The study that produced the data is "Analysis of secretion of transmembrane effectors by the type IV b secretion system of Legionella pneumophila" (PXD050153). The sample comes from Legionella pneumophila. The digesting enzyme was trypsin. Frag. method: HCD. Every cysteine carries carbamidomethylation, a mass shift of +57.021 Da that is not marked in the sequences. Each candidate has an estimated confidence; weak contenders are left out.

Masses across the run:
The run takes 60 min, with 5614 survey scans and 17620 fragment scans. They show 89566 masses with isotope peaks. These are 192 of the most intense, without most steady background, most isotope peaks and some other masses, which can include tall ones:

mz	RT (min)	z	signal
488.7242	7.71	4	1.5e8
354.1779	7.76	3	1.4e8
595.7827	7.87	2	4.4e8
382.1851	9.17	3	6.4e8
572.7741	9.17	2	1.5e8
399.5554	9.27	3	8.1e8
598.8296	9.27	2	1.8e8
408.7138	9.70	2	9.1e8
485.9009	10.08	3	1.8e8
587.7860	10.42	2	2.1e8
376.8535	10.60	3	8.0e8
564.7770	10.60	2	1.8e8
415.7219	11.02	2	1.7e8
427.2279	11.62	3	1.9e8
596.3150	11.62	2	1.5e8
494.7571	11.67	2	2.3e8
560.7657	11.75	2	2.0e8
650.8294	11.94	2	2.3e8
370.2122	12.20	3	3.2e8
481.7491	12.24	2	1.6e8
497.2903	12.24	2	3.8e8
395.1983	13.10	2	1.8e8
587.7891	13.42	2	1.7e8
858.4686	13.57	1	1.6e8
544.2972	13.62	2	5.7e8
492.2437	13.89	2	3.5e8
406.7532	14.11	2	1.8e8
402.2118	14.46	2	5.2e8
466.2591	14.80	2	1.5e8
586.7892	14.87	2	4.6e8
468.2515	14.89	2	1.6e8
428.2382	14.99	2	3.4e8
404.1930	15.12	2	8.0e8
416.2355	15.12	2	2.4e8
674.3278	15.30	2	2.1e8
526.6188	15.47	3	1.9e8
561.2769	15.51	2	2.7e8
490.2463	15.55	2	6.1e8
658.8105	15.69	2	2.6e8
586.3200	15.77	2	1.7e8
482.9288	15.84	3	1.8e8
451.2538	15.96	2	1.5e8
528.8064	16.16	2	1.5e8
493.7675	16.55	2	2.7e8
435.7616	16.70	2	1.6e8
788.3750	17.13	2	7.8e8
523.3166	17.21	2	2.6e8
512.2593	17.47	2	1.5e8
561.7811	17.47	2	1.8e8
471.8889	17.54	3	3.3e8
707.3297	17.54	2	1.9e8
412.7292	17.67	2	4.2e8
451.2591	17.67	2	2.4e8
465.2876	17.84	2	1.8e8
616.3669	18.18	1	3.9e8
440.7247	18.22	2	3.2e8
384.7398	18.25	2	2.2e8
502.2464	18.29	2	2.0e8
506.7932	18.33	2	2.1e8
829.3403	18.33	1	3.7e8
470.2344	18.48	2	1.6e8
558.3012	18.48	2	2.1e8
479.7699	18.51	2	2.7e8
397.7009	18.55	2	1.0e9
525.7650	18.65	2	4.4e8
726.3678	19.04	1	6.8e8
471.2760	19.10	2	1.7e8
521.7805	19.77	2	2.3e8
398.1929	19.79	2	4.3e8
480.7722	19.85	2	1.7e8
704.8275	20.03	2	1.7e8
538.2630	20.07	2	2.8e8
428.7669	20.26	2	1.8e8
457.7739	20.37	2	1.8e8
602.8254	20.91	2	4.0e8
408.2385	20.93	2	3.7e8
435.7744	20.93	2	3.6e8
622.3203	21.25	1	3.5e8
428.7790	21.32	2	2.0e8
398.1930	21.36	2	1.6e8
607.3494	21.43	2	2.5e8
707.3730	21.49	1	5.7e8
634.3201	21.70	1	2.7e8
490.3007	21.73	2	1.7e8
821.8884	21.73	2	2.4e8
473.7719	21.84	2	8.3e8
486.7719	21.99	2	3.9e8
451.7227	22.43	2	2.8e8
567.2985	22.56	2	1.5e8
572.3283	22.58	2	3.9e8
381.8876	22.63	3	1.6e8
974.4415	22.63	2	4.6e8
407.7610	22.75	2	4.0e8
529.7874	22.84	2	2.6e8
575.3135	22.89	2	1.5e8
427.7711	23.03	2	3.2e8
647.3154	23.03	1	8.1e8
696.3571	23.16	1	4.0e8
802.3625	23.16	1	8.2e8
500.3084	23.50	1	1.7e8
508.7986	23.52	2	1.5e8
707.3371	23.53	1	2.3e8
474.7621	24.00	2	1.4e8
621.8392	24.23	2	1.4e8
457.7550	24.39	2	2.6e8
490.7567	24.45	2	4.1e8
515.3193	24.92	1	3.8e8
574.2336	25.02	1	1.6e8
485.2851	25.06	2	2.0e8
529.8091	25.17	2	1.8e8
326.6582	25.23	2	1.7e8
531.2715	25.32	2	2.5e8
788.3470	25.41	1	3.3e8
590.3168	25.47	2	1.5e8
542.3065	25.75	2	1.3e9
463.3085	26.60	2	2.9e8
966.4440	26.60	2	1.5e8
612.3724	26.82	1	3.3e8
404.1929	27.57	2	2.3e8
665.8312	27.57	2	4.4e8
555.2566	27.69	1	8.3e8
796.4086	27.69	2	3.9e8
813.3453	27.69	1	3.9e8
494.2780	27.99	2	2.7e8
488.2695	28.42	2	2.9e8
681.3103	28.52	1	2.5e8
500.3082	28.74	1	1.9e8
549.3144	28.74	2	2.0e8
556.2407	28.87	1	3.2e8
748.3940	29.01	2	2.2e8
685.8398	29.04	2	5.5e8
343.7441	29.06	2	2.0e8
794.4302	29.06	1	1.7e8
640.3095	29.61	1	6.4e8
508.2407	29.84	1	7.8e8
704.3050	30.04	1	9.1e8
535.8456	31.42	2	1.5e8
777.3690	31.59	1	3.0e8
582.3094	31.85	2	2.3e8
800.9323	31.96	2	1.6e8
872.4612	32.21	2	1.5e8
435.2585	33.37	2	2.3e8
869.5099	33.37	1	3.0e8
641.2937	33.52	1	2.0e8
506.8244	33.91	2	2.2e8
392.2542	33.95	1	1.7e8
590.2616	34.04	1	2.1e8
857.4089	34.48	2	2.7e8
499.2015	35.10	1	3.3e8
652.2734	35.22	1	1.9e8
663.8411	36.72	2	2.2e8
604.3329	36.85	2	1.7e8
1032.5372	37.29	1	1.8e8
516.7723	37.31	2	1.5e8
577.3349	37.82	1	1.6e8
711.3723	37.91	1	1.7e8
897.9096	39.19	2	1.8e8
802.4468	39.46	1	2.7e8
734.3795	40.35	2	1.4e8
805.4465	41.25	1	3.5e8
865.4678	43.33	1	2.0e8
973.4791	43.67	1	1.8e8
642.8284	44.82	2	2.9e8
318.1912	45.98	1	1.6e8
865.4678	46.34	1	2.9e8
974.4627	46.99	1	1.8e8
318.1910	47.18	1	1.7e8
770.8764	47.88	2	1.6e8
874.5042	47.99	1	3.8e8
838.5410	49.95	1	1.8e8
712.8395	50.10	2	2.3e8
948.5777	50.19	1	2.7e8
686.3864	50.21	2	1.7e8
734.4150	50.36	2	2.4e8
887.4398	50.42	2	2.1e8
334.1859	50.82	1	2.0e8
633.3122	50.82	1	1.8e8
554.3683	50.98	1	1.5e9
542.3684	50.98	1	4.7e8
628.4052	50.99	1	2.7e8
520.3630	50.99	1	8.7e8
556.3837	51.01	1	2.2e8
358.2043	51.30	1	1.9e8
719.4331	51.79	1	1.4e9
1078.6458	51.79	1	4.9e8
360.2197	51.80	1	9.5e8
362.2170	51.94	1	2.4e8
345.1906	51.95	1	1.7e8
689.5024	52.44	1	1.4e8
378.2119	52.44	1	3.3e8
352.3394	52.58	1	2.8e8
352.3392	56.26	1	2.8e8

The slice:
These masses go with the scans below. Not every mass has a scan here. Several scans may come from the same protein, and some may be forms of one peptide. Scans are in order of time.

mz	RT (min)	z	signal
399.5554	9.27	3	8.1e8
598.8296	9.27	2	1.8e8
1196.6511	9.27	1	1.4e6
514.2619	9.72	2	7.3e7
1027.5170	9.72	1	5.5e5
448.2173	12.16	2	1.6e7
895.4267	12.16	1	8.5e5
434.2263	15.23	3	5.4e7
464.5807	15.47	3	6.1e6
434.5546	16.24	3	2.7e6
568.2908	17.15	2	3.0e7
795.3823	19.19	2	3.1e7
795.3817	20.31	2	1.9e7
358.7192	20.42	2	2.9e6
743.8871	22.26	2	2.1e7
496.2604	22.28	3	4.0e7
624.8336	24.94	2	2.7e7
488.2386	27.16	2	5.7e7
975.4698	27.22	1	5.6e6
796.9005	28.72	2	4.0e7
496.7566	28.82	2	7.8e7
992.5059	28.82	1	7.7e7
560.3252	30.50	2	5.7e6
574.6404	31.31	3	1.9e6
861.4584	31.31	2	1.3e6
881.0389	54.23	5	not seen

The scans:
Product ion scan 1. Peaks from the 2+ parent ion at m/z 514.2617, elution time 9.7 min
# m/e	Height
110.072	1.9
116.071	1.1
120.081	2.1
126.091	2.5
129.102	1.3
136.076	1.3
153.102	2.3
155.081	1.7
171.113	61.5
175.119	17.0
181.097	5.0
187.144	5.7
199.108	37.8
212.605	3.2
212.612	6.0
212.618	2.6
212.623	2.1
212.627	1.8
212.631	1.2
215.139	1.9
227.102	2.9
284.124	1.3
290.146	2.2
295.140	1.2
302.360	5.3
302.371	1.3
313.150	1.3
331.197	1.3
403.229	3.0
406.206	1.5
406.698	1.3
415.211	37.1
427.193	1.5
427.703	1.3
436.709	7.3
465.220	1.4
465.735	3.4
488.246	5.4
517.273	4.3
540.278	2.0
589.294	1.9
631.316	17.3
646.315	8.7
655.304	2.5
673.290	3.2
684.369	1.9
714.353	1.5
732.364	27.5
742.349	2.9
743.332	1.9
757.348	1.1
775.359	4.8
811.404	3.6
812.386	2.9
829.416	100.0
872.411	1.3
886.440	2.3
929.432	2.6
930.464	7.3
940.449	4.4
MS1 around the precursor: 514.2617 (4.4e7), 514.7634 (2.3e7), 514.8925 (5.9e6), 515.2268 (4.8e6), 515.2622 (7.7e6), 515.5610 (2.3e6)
Assignments:
  171.113 a2
  175.119 y1
  181.097 b2-H2O
  199.108 b2
  290.146 y2
  295.140 int(PTN-H2O)
  313.150 int(PTN)
  403.229 y3
  406.206 y7-H2O++
  406.698 y7-NH3++
  415.211 y7++
  427.193 int(PTNN)
  465.735 y8++
  517.273 y4
  540.278 int(PTNNI)
  631.316 y5
  655.304 int(PTNNID)
  714.353 y6-H2O
  732.364 y6
  811.404 y7-H2O
  812.386 y7-NH3
  829.416 y7
  930.464 y8
Ranked matches:
- PTPTNNIDR, near certain, 99%
Source protein: Transporter (JBJ86_07890, A0A128XDU8)

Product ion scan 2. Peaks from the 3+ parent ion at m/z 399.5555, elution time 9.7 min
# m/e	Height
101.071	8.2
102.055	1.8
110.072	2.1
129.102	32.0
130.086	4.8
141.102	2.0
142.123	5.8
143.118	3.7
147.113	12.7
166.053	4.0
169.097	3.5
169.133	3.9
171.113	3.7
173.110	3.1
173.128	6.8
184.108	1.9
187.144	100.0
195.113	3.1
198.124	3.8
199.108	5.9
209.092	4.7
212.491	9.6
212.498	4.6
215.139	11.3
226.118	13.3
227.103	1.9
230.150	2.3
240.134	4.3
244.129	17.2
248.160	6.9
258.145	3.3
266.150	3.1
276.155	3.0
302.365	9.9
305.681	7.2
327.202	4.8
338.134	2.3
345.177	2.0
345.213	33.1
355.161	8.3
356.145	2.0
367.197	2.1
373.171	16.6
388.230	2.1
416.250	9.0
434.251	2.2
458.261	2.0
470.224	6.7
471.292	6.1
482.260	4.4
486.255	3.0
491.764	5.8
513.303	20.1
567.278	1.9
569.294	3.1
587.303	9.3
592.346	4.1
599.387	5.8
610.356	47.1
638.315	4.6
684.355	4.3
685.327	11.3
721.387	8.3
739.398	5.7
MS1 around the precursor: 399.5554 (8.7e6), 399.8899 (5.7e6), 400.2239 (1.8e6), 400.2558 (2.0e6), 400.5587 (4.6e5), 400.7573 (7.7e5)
Assignments:
  102.055 Imm-E
  129.102 y1-H2O
  130.086 y1-NH3
  141.102 int(PA-CO)
  147.113 y1
  169.097 int(PA)
  171.113 int(PT-CO)
  173.110 y3++
  187.144 a2
  195.113 int(PP)
  199.108 int(PT)
  209.092 int(EP-H2O)
  215.139 b2
  227.103 int(EP)
  230.150 y2-H2O
  240.134 int(KE-H2O)
  244.129 int(DK)
  248.160 y2
  258.145 int(KE)
  266.150 int(PPA)
  305.681 y6++
  327.202 y3-H2O
  345.213 y3
  355.161 int(DKE-H2O)
  367.197 int(PAPT)
  373.171 int(DKE)
  416.250 y4
  434.251 y8++
  458.261 b4
  470.224 int(DKEP)
  486.255 int(IDKE)
  491.764 y9++
  513.303 y5
  569.294 b5-H2O
  587.303 b5
  592.346 y6-H2O
  610.356 y6
  684.355 b6
  721.387 y7-H2O
  739.398 y7
Ranked matches:
- TIDKEPPAPTK, near certain, 99%
Source protein: Transporter (JBJ86_07890, A0A128XDU8)

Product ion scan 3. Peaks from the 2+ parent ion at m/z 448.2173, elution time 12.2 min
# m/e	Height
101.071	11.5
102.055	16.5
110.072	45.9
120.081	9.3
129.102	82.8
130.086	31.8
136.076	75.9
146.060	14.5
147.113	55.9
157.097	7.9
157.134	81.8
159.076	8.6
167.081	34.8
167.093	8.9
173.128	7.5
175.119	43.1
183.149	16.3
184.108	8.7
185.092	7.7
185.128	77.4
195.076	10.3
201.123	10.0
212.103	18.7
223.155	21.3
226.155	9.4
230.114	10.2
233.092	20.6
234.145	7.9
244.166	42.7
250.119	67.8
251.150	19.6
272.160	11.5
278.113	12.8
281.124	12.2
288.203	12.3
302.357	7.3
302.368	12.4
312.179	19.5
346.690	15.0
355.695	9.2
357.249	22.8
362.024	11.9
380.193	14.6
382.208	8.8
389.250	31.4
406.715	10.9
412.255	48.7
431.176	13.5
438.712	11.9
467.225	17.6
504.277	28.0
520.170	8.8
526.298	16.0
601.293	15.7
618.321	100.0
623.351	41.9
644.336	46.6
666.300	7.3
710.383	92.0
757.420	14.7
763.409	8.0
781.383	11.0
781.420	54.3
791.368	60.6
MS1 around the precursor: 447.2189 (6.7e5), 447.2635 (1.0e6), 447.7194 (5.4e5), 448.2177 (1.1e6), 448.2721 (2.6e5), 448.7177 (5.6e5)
Assignments:
  136.076 Imm-Y
  175.119 y1
  250.119 a2
  278.113 b2
  288.203 y2
  389.250 y3
  504.277 y4
  601.293 y5-NH3
  618.321 y5
  781.383 y6
Ranked matches:
- NYNDTLR, near certain, 99%
Source protein: Transporter (JBJ86_07890, A0A128XDU8)

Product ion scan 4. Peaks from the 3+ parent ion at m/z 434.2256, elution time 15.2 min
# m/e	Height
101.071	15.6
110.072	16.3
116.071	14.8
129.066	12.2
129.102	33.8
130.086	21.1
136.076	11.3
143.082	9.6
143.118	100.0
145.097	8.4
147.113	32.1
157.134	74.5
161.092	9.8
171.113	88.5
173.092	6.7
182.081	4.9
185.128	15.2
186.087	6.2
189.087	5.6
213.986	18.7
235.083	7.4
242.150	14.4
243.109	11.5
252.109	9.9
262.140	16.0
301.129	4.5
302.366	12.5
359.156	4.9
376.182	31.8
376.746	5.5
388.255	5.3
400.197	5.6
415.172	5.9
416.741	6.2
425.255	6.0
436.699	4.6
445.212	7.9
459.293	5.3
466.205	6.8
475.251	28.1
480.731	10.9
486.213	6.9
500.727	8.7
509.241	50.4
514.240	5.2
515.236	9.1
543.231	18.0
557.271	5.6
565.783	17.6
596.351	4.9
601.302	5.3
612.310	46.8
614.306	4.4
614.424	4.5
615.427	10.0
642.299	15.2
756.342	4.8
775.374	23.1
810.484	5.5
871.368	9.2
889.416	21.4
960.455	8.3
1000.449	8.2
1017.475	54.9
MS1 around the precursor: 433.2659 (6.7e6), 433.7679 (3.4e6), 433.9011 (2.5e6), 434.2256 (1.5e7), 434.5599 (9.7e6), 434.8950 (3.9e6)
Assignments:
  101.071 int(GA-CO)
  110.072 Imm-H
  129.066 int(GA)
  129.102 y1-H2O
  130.086 y1-NH3
  136.076 Imm-Y
  143.118 a2
  147.113 y1
  157.134 int(AI-CO)
  171.113 b2
  185.128 int(AI)
  186.087 int(AN)
  242.150 int(AIG)
  243.109 int(GAN)
  262.140 y2
  301.129 int(YH)
  359.156 y3-NH3
  376.182 y3
  400.197 int(YHV)
  415.172 int(NYH)
  436.699 y7-NH3++
  445.212 y7++
  466.205 int(HVND)
  475.251 y4
  480.731 y8++
  486.213 int(ANYH)
  500.727 y9-NH3++
  509.241 y9++
  514.240 int(NYHV)
  557.271 y10-NH3++
  565.783 y10++
  601.302 y11++
  612.310 y5
  775.374 y6
  889.416 y7
  960.455 y8
  1000.449 y9-NH3
  1017.475 y9
Ranked matches:
- VAIGANYHVNDK, likely, 75%
- VALGANYHVNDK, long shot, 20%
Mass alone cannot separate the I and L versions.
Source protein: Transporter (JBJ86_07890, A0A128XDU8)

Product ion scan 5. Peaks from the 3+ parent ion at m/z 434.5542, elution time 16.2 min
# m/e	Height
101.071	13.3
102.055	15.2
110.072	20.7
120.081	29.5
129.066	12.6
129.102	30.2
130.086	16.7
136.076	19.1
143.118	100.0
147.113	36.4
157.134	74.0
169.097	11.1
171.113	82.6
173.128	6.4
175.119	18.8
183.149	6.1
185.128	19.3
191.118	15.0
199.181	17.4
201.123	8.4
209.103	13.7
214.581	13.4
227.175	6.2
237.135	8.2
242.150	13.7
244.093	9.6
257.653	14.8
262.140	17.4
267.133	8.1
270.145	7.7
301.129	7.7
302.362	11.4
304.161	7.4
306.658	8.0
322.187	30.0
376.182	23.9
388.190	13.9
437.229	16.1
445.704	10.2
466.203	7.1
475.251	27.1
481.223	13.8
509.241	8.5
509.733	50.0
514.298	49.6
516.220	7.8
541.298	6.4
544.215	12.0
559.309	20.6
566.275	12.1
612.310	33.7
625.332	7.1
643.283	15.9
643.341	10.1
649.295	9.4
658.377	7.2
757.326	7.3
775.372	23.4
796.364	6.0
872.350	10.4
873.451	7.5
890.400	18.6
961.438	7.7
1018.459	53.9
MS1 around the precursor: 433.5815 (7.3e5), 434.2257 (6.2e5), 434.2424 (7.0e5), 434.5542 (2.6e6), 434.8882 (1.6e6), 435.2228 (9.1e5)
Assignments:
  101.071 int(GA-CO)
  110.072 Imm-H
  129.066 int(GA)
  129.102 y1-H2O
  130.086 y1-NH3
  136.076 Imm-Y
  143.118 a2
  147.113 y1
  157.134 int(AI-CO)
  171.113 b2
  185.128 int(AI)
  237.135 int(HV)
  242.150 int(AIG)
  244.093 int(GAN(+0.98))
  262.140 y2
  301.129 int(YH)
  306.658 y5++
  376.182 y3
  388.190 y6++
  445.704 y7++
  466.203 int(HVND)
  475.251 y4
  481.223 y8++
  509.733 y9++
  566.275 y10++
  612.310 y5
  775.372 y6
  890.400 y7
  961.438 y8
  1018.459 y9
Ranked matches:
- VAIGAN(+0.98)YHVNDK, toss-up, 50%
- VALGAN(+0.98)YHVNDK, toss-up, 50%
Mass alone cannot separate the I and L versions.
Source protein: Transporter (JBJ86_07890, A0A128XDU8)

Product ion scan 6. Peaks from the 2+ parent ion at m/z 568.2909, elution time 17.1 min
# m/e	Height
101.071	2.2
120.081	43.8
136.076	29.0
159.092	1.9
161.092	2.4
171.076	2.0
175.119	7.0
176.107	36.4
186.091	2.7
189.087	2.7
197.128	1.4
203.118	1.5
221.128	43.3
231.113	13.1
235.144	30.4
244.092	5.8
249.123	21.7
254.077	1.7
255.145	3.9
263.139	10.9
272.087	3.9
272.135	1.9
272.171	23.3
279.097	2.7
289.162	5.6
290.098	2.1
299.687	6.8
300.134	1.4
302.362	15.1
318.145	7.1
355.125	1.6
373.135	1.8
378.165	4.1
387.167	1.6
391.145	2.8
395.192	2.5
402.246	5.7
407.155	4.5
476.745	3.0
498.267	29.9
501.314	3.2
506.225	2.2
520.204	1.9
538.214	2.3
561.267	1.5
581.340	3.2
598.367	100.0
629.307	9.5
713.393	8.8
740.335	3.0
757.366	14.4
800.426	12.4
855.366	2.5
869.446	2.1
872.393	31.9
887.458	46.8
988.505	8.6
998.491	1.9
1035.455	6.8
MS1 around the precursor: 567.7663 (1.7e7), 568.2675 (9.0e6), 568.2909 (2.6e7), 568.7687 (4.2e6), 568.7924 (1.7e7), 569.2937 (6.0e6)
Assignments:
  120.081 Imm-F
  161.092 int(TS-CO)
  171.076 int(TS-H2O)
  175.119 y1
  189.087 int(TS)
  197.128 int(PV)
  221.128 a2
  231.113 b2-H2O
  249.123 b2
  272.087 int(SSD-H2O)
  272.135 y2-NH3
  289.162 y2
  290.098 int(SSD)
  299.687 y5++
  318.145 b3-H2O
  391.145 int(TSSD)
  402.246 y3
  501.314 y4
  520.204 b5-H2O
  538.214 b5
  581.340 y5-NH3
  598.367 y5
  713.393 y6
  800.426 y7
  869.446 y8-H2O
  887.458 y8
  988.505 y9
Ranked matches:
- FTSSDPVINR, near certain, 99%
Source protein: Transporter (JBJ86_07890, A0A128XDU8)

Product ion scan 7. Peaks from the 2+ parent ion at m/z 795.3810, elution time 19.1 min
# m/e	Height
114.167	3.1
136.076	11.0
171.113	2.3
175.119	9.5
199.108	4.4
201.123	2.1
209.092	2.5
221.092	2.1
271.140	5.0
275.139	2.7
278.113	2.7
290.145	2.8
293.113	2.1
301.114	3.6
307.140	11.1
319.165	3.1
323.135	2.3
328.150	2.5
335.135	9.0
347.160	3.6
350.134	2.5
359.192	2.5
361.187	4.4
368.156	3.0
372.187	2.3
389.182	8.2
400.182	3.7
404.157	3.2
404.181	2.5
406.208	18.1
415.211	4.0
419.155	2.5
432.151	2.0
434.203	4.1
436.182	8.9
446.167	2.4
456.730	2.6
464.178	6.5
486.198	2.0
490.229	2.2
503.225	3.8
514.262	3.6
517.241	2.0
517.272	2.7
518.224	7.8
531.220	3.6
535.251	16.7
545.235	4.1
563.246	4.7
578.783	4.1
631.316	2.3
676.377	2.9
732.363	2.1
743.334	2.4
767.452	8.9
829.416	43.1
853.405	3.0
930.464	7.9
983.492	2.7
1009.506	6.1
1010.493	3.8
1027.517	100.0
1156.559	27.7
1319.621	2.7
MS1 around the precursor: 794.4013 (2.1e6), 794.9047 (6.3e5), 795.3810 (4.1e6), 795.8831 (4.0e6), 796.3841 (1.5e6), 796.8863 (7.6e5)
Assignments: none
Ranked matches: not identified

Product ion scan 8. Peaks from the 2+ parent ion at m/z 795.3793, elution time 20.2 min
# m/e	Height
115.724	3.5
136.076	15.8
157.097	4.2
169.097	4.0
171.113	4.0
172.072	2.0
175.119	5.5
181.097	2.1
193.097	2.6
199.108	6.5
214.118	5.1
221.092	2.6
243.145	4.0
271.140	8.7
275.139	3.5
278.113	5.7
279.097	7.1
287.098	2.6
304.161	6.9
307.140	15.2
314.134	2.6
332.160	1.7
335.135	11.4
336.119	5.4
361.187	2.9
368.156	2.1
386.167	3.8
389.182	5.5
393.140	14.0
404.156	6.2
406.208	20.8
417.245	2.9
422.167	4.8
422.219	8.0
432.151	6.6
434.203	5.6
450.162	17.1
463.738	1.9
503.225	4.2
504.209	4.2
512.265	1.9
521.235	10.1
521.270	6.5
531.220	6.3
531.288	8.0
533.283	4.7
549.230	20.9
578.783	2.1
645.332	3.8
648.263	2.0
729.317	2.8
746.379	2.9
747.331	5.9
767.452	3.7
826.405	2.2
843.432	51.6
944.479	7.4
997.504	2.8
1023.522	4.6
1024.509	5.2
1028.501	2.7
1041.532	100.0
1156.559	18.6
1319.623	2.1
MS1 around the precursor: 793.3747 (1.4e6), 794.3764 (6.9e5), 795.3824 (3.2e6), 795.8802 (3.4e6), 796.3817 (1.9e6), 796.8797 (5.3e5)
Assignments: none
Ranked matches: no reliable match

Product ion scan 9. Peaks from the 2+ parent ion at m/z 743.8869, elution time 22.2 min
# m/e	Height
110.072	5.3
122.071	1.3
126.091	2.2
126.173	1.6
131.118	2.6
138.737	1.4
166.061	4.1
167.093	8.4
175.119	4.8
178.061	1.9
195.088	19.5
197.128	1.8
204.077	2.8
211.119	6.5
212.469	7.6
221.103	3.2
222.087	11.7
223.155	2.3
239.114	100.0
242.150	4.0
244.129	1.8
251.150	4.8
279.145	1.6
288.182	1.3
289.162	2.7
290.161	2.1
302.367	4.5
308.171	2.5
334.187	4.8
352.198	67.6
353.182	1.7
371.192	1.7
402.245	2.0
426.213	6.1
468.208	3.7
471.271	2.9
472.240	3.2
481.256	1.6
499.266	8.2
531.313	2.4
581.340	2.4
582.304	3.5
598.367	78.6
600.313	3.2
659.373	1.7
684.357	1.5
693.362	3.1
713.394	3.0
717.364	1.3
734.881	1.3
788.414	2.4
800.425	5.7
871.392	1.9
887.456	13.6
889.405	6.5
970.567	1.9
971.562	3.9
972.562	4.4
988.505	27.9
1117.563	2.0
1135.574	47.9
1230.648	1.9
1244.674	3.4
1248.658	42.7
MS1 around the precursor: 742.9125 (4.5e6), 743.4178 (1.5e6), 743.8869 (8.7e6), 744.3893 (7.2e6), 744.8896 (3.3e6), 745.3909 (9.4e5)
Against scan 6, the neutral mass is about 351.19 Da heavier. Shared peaks include scan 6's y1, y2, y3, y5, y6, y7, y8 and y9. Shifted by that mass: that scan's b2 to 600.313 (b5 here), b5 to 889.405 (b8 here).
Assignments:
  110.072 Imm-H
  175.119 y1
  197.128 int(PV)
  211.119 a2
  221.103 b2-H2O
  223.155 int(HL-CO)
  239.114 b2
  251.150 int(HL)
  289.162 y2
  334.187 b3-H2O
  352.198 b3
  402.245 y3
  471.271 a4
  481.256 b4-H2O
  499.266 b4
  581.340 y5-NH3
  582.304 b5-H2O
  598.367 y5
  600.313 b5
  684.357 y12-H2O++
  693.362 y12++
  713.394 y6
  734.881 precursor-H2O++
  800.425 y7
  871.392 b8-H2O
  887.456 y8
  889.405 b8
  988.505 y9
  1117.563 y10-H2O
  1135.574 y10
  1230.648 y11-H2O
  1248.658 y11
Ranked matches:
- THLFTSSDPVINR, near certain, 99%
Source protein: Transporter (JBJ86_07890, A0A128XDU8)

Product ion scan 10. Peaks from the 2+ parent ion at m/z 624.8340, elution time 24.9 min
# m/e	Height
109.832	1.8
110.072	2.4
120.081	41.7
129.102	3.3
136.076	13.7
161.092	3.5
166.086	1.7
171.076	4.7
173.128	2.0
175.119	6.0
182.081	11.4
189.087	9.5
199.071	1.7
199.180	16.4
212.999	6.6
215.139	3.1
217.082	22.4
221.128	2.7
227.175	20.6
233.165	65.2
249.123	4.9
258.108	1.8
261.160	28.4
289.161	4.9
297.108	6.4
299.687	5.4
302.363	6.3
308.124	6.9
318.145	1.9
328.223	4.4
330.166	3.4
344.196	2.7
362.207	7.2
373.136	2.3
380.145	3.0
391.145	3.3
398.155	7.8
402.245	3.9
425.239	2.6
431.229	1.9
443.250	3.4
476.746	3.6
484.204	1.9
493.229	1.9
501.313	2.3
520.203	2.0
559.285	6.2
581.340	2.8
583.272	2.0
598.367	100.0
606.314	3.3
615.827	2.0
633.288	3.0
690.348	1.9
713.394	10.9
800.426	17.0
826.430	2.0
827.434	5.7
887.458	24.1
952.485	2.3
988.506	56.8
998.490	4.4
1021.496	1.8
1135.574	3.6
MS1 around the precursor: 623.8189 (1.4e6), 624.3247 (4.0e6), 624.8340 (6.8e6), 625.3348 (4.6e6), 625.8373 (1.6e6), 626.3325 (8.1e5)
Compared with scan 6, this peptide measures about 113.09 Da heavier. Shared peaks include scan 6's y3, y4, y5, y5++, y6, y7, y8 and y9. Shifted by that mass: that scan's b2 to 362.207 (b3 here).
Assignments:
  120.081 Imm-F
  161.092 int(TS-CO)
  171.076 int(TS-H2O)
  175.119 y1
  189.087 int(TS)
  221.128 int(FT-CO)
  233.165 a2
  249.123 int(FT)
  261.160 b2
  289.161 y2
  299.687 y5++
  344.196 b3-H2O
  362.207 b3
  391.145 int(TSSD)
  402.245 y3
  425.239 int(DPVI)
  431.229 b4-H2O
  501.313 y4
  559.285 y10-H2O++
  581.340 y5-NH3
  598.367 y5
  615.827 precursor-H2O++
  633.288 b6-H2O
  713.394 y6
  800.426 y7
  887.458 y8
  988.506 y9
  1135.574 y10
Ranked matches:
- LFTSSDPVINR, near certain, 99%
Source protein: Transporter (JBJ86_07890, A0A128XDU8)

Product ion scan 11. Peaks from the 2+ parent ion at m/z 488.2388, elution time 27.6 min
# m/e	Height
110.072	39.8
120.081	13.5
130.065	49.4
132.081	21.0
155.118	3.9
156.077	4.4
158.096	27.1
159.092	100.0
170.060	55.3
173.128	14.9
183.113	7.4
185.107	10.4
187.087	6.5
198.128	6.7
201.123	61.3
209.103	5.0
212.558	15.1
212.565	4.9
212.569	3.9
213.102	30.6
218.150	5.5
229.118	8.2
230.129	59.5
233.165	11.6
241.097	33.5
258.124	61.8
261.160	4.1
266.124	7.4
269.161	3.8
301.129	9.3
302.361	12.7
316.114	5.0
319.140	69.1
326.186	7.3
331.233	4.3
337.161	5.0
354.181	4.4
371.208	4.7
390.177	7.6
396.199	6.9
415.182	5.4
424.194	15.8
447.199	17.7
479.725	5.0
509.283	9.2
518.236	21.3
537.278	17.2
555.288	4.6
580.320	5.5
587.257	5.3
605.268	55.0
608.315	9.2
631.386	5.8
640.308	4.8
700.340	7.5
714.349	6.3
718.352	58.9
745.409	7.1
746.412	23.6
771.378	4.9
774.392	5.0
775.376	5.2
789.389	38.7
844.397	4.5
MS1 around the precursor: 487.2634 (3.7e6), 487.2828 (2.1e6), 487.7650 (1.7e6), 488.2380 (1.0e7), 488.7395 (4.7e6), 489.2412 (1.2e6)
Assignments:
  110.072 Imm-H
  159.092 Imm-W
  173.128 int(LS-CO)
  183.113 int(LS-H2O)
  201.123 int(LS)
  209.103 int(AH)
  230.129 a2
  258.124 b2
  266.124 int(GAH)
  301.129 y2-H2O
  319.140 y2
  337.161 int(AGAH)
  371.208 b3
  390.177 y3
  447.199 y4
  479.725 precursor-NH3++
  518.236 y5
  587.257 y6-H2O
  605.268 y6
  700.340 y7-H2O
  718.352 y7
  771.378 y8-H2O
  789.389 y8
Ranked matches:
- WALSAGAHY, near certain, 99%
Source protein: Transporter (JBJ86_07890, A0A128XDU8)

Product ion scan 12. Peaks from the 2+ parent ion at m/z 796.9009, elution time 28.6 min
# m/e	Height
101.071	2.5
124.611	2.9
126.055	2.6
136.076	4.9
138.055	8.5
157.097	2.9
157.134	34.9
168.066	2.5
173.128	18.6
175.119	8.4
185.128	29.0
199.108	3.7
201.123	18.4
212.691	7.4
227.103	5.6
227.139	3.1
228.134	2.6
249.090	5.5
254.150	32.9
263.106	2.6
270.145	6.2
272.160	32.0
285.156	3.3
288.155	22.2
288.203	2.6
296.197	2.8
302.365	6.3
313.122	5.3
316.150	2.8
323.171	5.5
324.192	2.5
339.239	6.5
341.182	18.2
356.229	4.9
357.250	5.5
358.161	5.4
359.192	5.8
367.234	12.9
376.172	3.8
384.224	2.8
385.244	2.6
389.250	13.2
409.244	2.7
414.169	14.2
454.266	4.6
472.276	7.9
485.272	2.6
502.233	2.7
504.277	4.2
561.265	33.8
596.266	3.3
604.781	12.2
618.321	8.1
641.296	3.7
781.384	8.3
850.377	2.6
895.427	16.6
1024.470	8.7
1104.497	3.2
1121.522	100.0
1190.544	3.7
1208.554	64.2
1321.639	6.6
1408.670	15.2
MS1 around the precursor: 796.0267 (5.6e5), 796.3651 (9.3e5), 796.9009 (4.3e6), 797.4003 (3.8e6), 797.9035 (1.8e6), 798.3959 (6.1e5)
Relative to scan 3, the neutral mass is about 697.37 Da heavier. Recurring here: that scan's y1, y2, y3, y4, y5 and y6.
Assignments:
  136.076 Imm-Y
  157.134 a2
  173.128 int(IS-CO)
  175.119 y1
  185.128 b2
  199.108 int(PQ(+0.98)-CO)
  201.123 int(IS)
  227.103 int(PQ(+0.98))
  254.150 b3-H2O
  270.145 int(SIS-H2O)
  272.160 b3
  288.155 int(SIS)
  288.203 y2
  357.250 a4
  367.234 b4-H2O
  385.244 b4
  389.250 y3
  454.266 b5-H2O
  472.276 b5
  504.277 y4
  561.265 y9++
  596.266 y10-NH3++
  604.781 y10++
  618.321 y5
  781.384 y6
  895.427 y7
  1024.470 y8
  1104.497 y9-NH3
  1121.522 y9
  1190.544 y10-H2O
  1208.554 y10
  1321.639 y11
  1408.670 y12
Ranked matches:
- AISISPQ(+0.98)NYNDTLR, near certain, 98%
Source protein: Transporter (JBJ86_07890, A0A128XDU8)

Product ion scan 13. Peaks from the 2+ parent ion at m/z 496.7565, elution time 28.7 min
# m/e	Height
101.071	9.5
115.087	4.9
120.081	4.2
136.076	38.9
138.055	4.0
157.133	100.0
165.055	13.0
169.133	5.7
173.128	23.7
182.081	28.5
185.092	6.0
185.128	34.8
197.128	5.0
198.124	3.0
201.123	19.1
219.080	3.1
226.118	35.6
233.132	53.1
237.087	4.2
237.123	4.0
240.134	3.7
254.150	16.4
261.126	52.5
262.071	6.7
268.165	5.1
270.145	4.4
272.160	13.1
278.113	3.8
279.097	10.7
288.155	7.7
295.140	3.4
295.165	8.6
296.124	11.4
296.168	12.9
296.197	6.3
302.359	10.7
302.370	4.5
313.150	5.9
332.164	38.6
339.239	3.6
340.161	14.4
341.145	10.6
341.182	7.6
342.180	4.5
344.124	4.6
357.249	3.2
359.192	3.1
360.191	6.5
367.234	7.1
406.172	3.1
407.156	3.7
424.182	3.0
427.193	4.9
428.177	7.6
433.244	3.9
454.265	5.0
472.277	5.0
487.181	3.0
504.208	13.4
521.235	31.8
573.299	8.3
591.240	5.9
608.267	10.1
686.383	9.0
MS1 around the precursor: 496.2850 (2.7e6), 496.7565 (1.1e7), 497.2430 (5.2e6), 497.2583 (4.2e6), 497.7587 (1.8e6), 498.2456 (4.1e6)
Compared with scan 12, this peptide measures about 600.29 Da lighter. Recurring here: scan 12's b2, b3 and b5. Shifted by that mass: scan 12's y8 to 424.182 (y3 here), y9 to 521.235 (y4 here), y10 to 608.267 (y5 here).
Assignments:
  101.071 Imm-Q
  136.076 Imm-Y
  157.133 a2
  173.128 int(IS-CO)
  182.081 y1
  185.092 int(SP)
  185.128 b2
  198.124 int(PQ-CO)
  201.123 int(IS)
  226.118 int(PQ)
  254.150 b3-H2O
  270.145 int(SIS-H2O)
  272.160 b3
  278.113 y2-H2O
  279.097 y2-NH3
  288.155 int(SIS)
  295.140 int(SPQ-H2O)
  296.124 y2
  313.150 int(SPQ)
  340.161 int(PQN)
  367.234 b4-H2O
  406.172 y3-H2O
  407.156 y3-NH3
  424.182 y3
  427.193 int(SPQN)
  454.265 b5-H2O
  472.277 b5
  504.208 y4-NH3
  521.235 y4
  591.240 y5-NH3
  608.267 y5
Ranked matches:
- AISISPQNY, near certain, 99%
Source protein: Transporter (JBJ86_07890, A0A128XDU8)

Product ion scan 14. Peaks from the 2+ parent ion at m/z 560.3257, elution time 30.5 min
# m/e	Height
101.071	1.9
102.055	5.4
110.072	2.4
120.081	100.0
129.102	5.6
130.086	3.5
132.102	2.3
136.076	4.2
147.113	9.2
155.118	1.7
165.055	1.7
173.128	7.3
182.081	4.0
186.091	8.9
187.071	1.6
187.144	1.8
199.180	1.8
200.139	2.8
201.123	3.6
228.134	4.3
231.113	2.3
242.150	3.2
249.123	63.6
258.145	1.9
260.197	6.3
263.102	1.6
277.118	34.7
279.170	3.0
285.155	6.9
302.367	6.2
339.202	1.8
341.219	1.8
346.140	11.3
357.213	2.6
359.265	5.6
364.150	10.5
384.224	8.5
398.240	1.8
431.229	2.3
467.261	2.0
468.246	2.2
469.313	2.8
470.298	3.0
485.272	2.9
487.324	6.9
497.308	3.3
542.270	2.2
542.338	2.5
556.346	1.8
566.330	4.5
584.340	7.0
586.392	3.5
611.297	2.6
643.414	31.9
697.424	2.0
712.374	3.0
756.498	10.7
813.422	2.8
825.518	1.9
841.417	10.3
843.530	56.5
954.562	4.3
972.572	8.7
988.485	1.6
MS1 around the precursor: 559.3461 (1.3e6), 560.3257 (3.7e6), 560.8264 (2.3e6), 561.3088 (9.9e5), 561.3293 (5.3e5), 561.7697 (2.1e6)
Assignments:
  101.071 Imm-Q
  102.055 Imm-E
  120.081 Imm-F
  129.102 y1-H2O
  130.086 y1-NH3
  147.113 y1
  173.128 int(SL-CO)
  200.139 int(VQ-CO)
  201.123 int(SL)
  228.134 int(VQ)
  249.123 a2
  258.145 int(SLG)
  260.197 y2
  277.118 b2
  285.155 int(GVQ)
  341.219 int(QVI)
  346.140 b3-H2O
  357.213 int(SLGV)
  359.265 y3
  364.150 b3
  384.224 int(GVQV)
  398.240 int(LGVQ)
  469.313 y4-H2O
  470.298 y4-NH3
  487.324 y4
  586.392 y5
  643.414 y6
  756.498 y7
  825.518 y8-H2O
  843.530 y8
  954.562 y9-H2O
  972.572 y9
Ranked matches:
- FESLGVQVIK, near certain, 99%
Source protein: Mercuric reductase (JBJ86_03060, A0AAN5T0P2)

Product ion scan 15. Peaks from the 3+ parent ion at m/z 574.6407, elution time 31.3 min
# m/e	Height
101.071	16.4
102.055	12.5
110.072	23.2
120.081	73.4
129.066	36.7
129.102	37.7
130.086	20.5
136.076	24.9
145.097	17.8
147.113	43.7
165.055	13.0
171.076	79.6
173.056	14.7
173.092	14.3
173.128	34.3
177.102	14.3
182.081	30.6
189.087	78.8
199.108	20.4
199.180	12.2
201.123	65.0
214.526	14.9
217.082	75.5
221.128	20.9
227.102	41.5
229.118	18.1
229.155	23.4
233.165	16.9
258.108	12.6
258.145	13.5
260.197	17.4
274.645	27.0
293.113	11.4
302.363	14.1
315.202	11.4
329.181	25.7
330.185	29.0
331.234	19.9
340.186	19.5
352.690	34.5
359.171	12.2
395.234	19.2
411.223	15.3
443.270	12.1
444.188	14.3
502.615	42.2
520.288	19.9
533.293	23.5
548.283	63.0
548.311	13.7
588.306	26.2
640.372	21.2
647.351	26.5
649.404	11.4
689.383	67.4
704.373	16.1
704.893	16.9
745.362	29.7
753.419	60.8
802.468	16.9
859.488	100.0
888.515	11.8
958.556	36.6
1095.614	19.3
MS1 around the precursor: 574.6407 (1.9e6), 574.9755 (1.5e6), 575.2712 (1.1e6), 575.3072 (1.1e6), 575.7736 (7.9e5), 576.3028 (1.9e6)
Assignments:
  102.055 Imm-E
  110.072 Imm-H
  129.102 y1-H2O
  130.086 y1-NH3
  147.113 y1
  189.087 a2
  217.082 b2
  258.145 y5-H2O++
  260.197 y2
  331.234 y3
  340.186 int(PEL)
  411.223 int(PELA)
  502.615 y15+++
  533.293 y5
  548.283 int(PELAH)
  548.311 y11++
  640.372 y13++
  647.351 int(PELAHV)
  689.383 y7
  704.893 y14++
  753.419 y15++
  802.468 y8
  859.488 y9
  958.556 y10
  1095.614 y11
Ranked matches:
- TDPELAHVGIGVSDALK, near certain, 99%
Source protein: Mercuric reductase (JBJ86_03060, A0AAN5T0P2)

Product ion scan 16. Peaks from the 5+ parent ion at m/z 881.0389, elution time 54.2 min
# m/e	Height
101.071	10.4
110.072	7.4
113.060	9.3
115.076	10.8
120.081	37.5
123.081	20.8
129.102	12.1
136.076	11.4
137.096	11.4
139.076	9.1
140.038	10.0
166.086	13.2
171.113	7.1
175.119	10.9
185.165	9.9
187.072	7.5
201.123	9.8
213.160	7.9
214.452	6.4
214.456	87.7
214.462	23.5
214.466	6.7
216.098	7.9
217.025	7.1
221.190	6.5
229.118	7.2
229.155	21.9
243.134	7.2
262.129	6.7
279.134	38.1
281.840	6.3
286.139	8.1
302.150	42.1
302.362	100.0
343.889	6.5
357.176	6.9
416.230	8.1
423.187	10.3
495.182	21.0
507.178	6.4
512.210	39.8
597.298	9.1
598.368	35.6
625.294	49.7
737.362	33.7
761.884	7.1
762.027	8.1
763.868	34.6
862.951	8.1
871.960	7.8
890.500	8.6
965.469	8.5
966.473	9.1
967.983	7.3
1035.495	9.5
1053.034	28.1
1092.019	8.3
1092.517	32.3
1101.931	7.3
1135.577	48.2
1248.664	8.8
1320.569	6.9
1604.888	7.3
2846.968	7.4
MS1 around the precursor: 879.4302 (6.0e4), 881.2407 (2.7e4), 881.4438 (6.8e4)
Assignments:
  101.071 Imm-Q
  110.072 Imm-H
  120.081 Imm-F
  136.076 Imm-Y
  175.119 y1
  216.098 int(SAG)
  286.139 int(GLD)
  423.187 int(FTSS)
  598.368 y5
  737.362 b14-H2O++
  967.983 y17++
  1035.495 b19++
  1053.034 y19++
  1092.517 b20++
  1135.577 y10
  1248.664 y11
Ranked matches:
- LPDTDRWALSAGAHYQATN(+0.98)NIGLDIGYTHLFTSSDPVINR, long shot, 35%
- LPDTDRWALSAGAHYQ(+0.98)ATNNIGLDIGYTHLFTSSDPVINR, long shot, 10%
- LPDTDRWALSAGAHYQATNN(+0.98)IGLDIGYTHLFTSSDPVINR, long shot, 10%
- LPDTDRWALSAGAHYQATNNIGLDIGYTHLFTSSDPVINR selected as M+1, long shot, 5%
Deamidation and a 13C precursor both add about 1 Da.
Source protein: Transporter (JBJ86_07890, A0A128XDU8), if the peptide is right

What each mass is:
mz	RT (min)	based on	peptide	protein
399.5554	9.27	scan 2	TIDKEPPAPTK	Transporter (A0A128XDU8)
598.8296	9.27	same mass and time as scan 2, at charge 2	TIDKEPPAPTK	Transporter (A0A128XDU8)
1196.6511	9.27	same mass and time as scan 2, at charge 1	TIDKEPPAPTK	Transporter (A0A128XDU8)
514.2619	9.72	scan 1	PTPTNNIDR	Transporter (A0A128XDU8)
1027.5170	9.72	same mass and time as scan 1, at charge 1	PTPTNNIDR	Transporter (A0A128XDU8)
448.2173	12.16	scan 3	NYNDTLR	Transporter (A0A128XDU8)
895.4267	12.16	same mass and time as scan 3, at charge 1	NYNDTLR	Transporter (A0A128XDU8)
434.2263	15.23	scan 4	VAIGANYHVNDK (I or L uncertain)	Transporter (A0A128XDU8)
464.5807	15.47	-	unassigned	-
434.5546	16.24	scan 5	VAIGAN(+0.98)YHVNDK (I or L uncertain)	Transporter (A0A128XDU8)
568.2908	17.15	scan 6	FTSSDPVINR	Transporter (A0A128XDU8)
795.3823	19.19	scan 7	unassigned	-
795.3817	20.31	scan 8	unassigned	-
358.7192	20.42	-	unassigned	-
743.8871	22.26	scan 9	THLFTSSDPVINR	Transporter (A0A128XDU8)
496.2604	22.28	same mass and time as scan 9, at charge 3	THLFTSSDPVINR	Transporter (A0A128XDU8)
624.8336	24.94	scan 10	LFTSSDPVINR	Transporter (A0A128XDU8)
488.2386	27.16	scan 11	WALSAGAHY	Transporter (A0A128XDU8)
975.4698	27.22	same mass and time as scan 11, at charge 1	WALSAGAHY	Transporter (A0A128XDU8)
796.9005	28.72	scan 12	AISISPQ(+0.98)NYNDTLR	Transporter (A0A128XDU8)
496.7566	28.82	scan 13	AISISPQNY	Transporter (A0A128XDU8)
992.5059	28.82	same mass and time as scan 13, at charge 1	AISISPQNY	Transporter (A0A128XDU8)
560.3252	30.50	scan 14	FESLGVQVIK	Mercuric reductase (A0AAN5T0P2)
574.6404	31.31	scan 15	TDPELAHVGIGVSDALK	Mercuric reductase (A0AAN5T0P2)
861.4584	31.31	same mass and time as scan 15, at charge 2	TDPELAHVGIGVSDALK	Mercuric reductase (A0AAN5T0P2)
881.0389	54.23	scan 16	LPDTDRWALSAGAHYQATN(+0.98)NIGLDIGYTHLFTSSDPVINR (only a guess)	Transporter (A0A128XDU8), if the peptide is right

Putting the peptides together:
- Scans 1, 2, 3, 4, 5, 6, 9, 10, 11, 12 and 13: 10 peptides of Transporter (JBJ86_07890, A0A128XDU8). These scans cover residues 365-390, 401-409, 419-427, 440-452 and 482-492 of its 492 residues. Scan 16 may belong here too.
- Scans 14 and 15: 2 peptides of Mercuric reductase (JBJ86_03060, A0AAN5T0P2). These scans cover residues 345-354 and 589-605 of its 714 residues.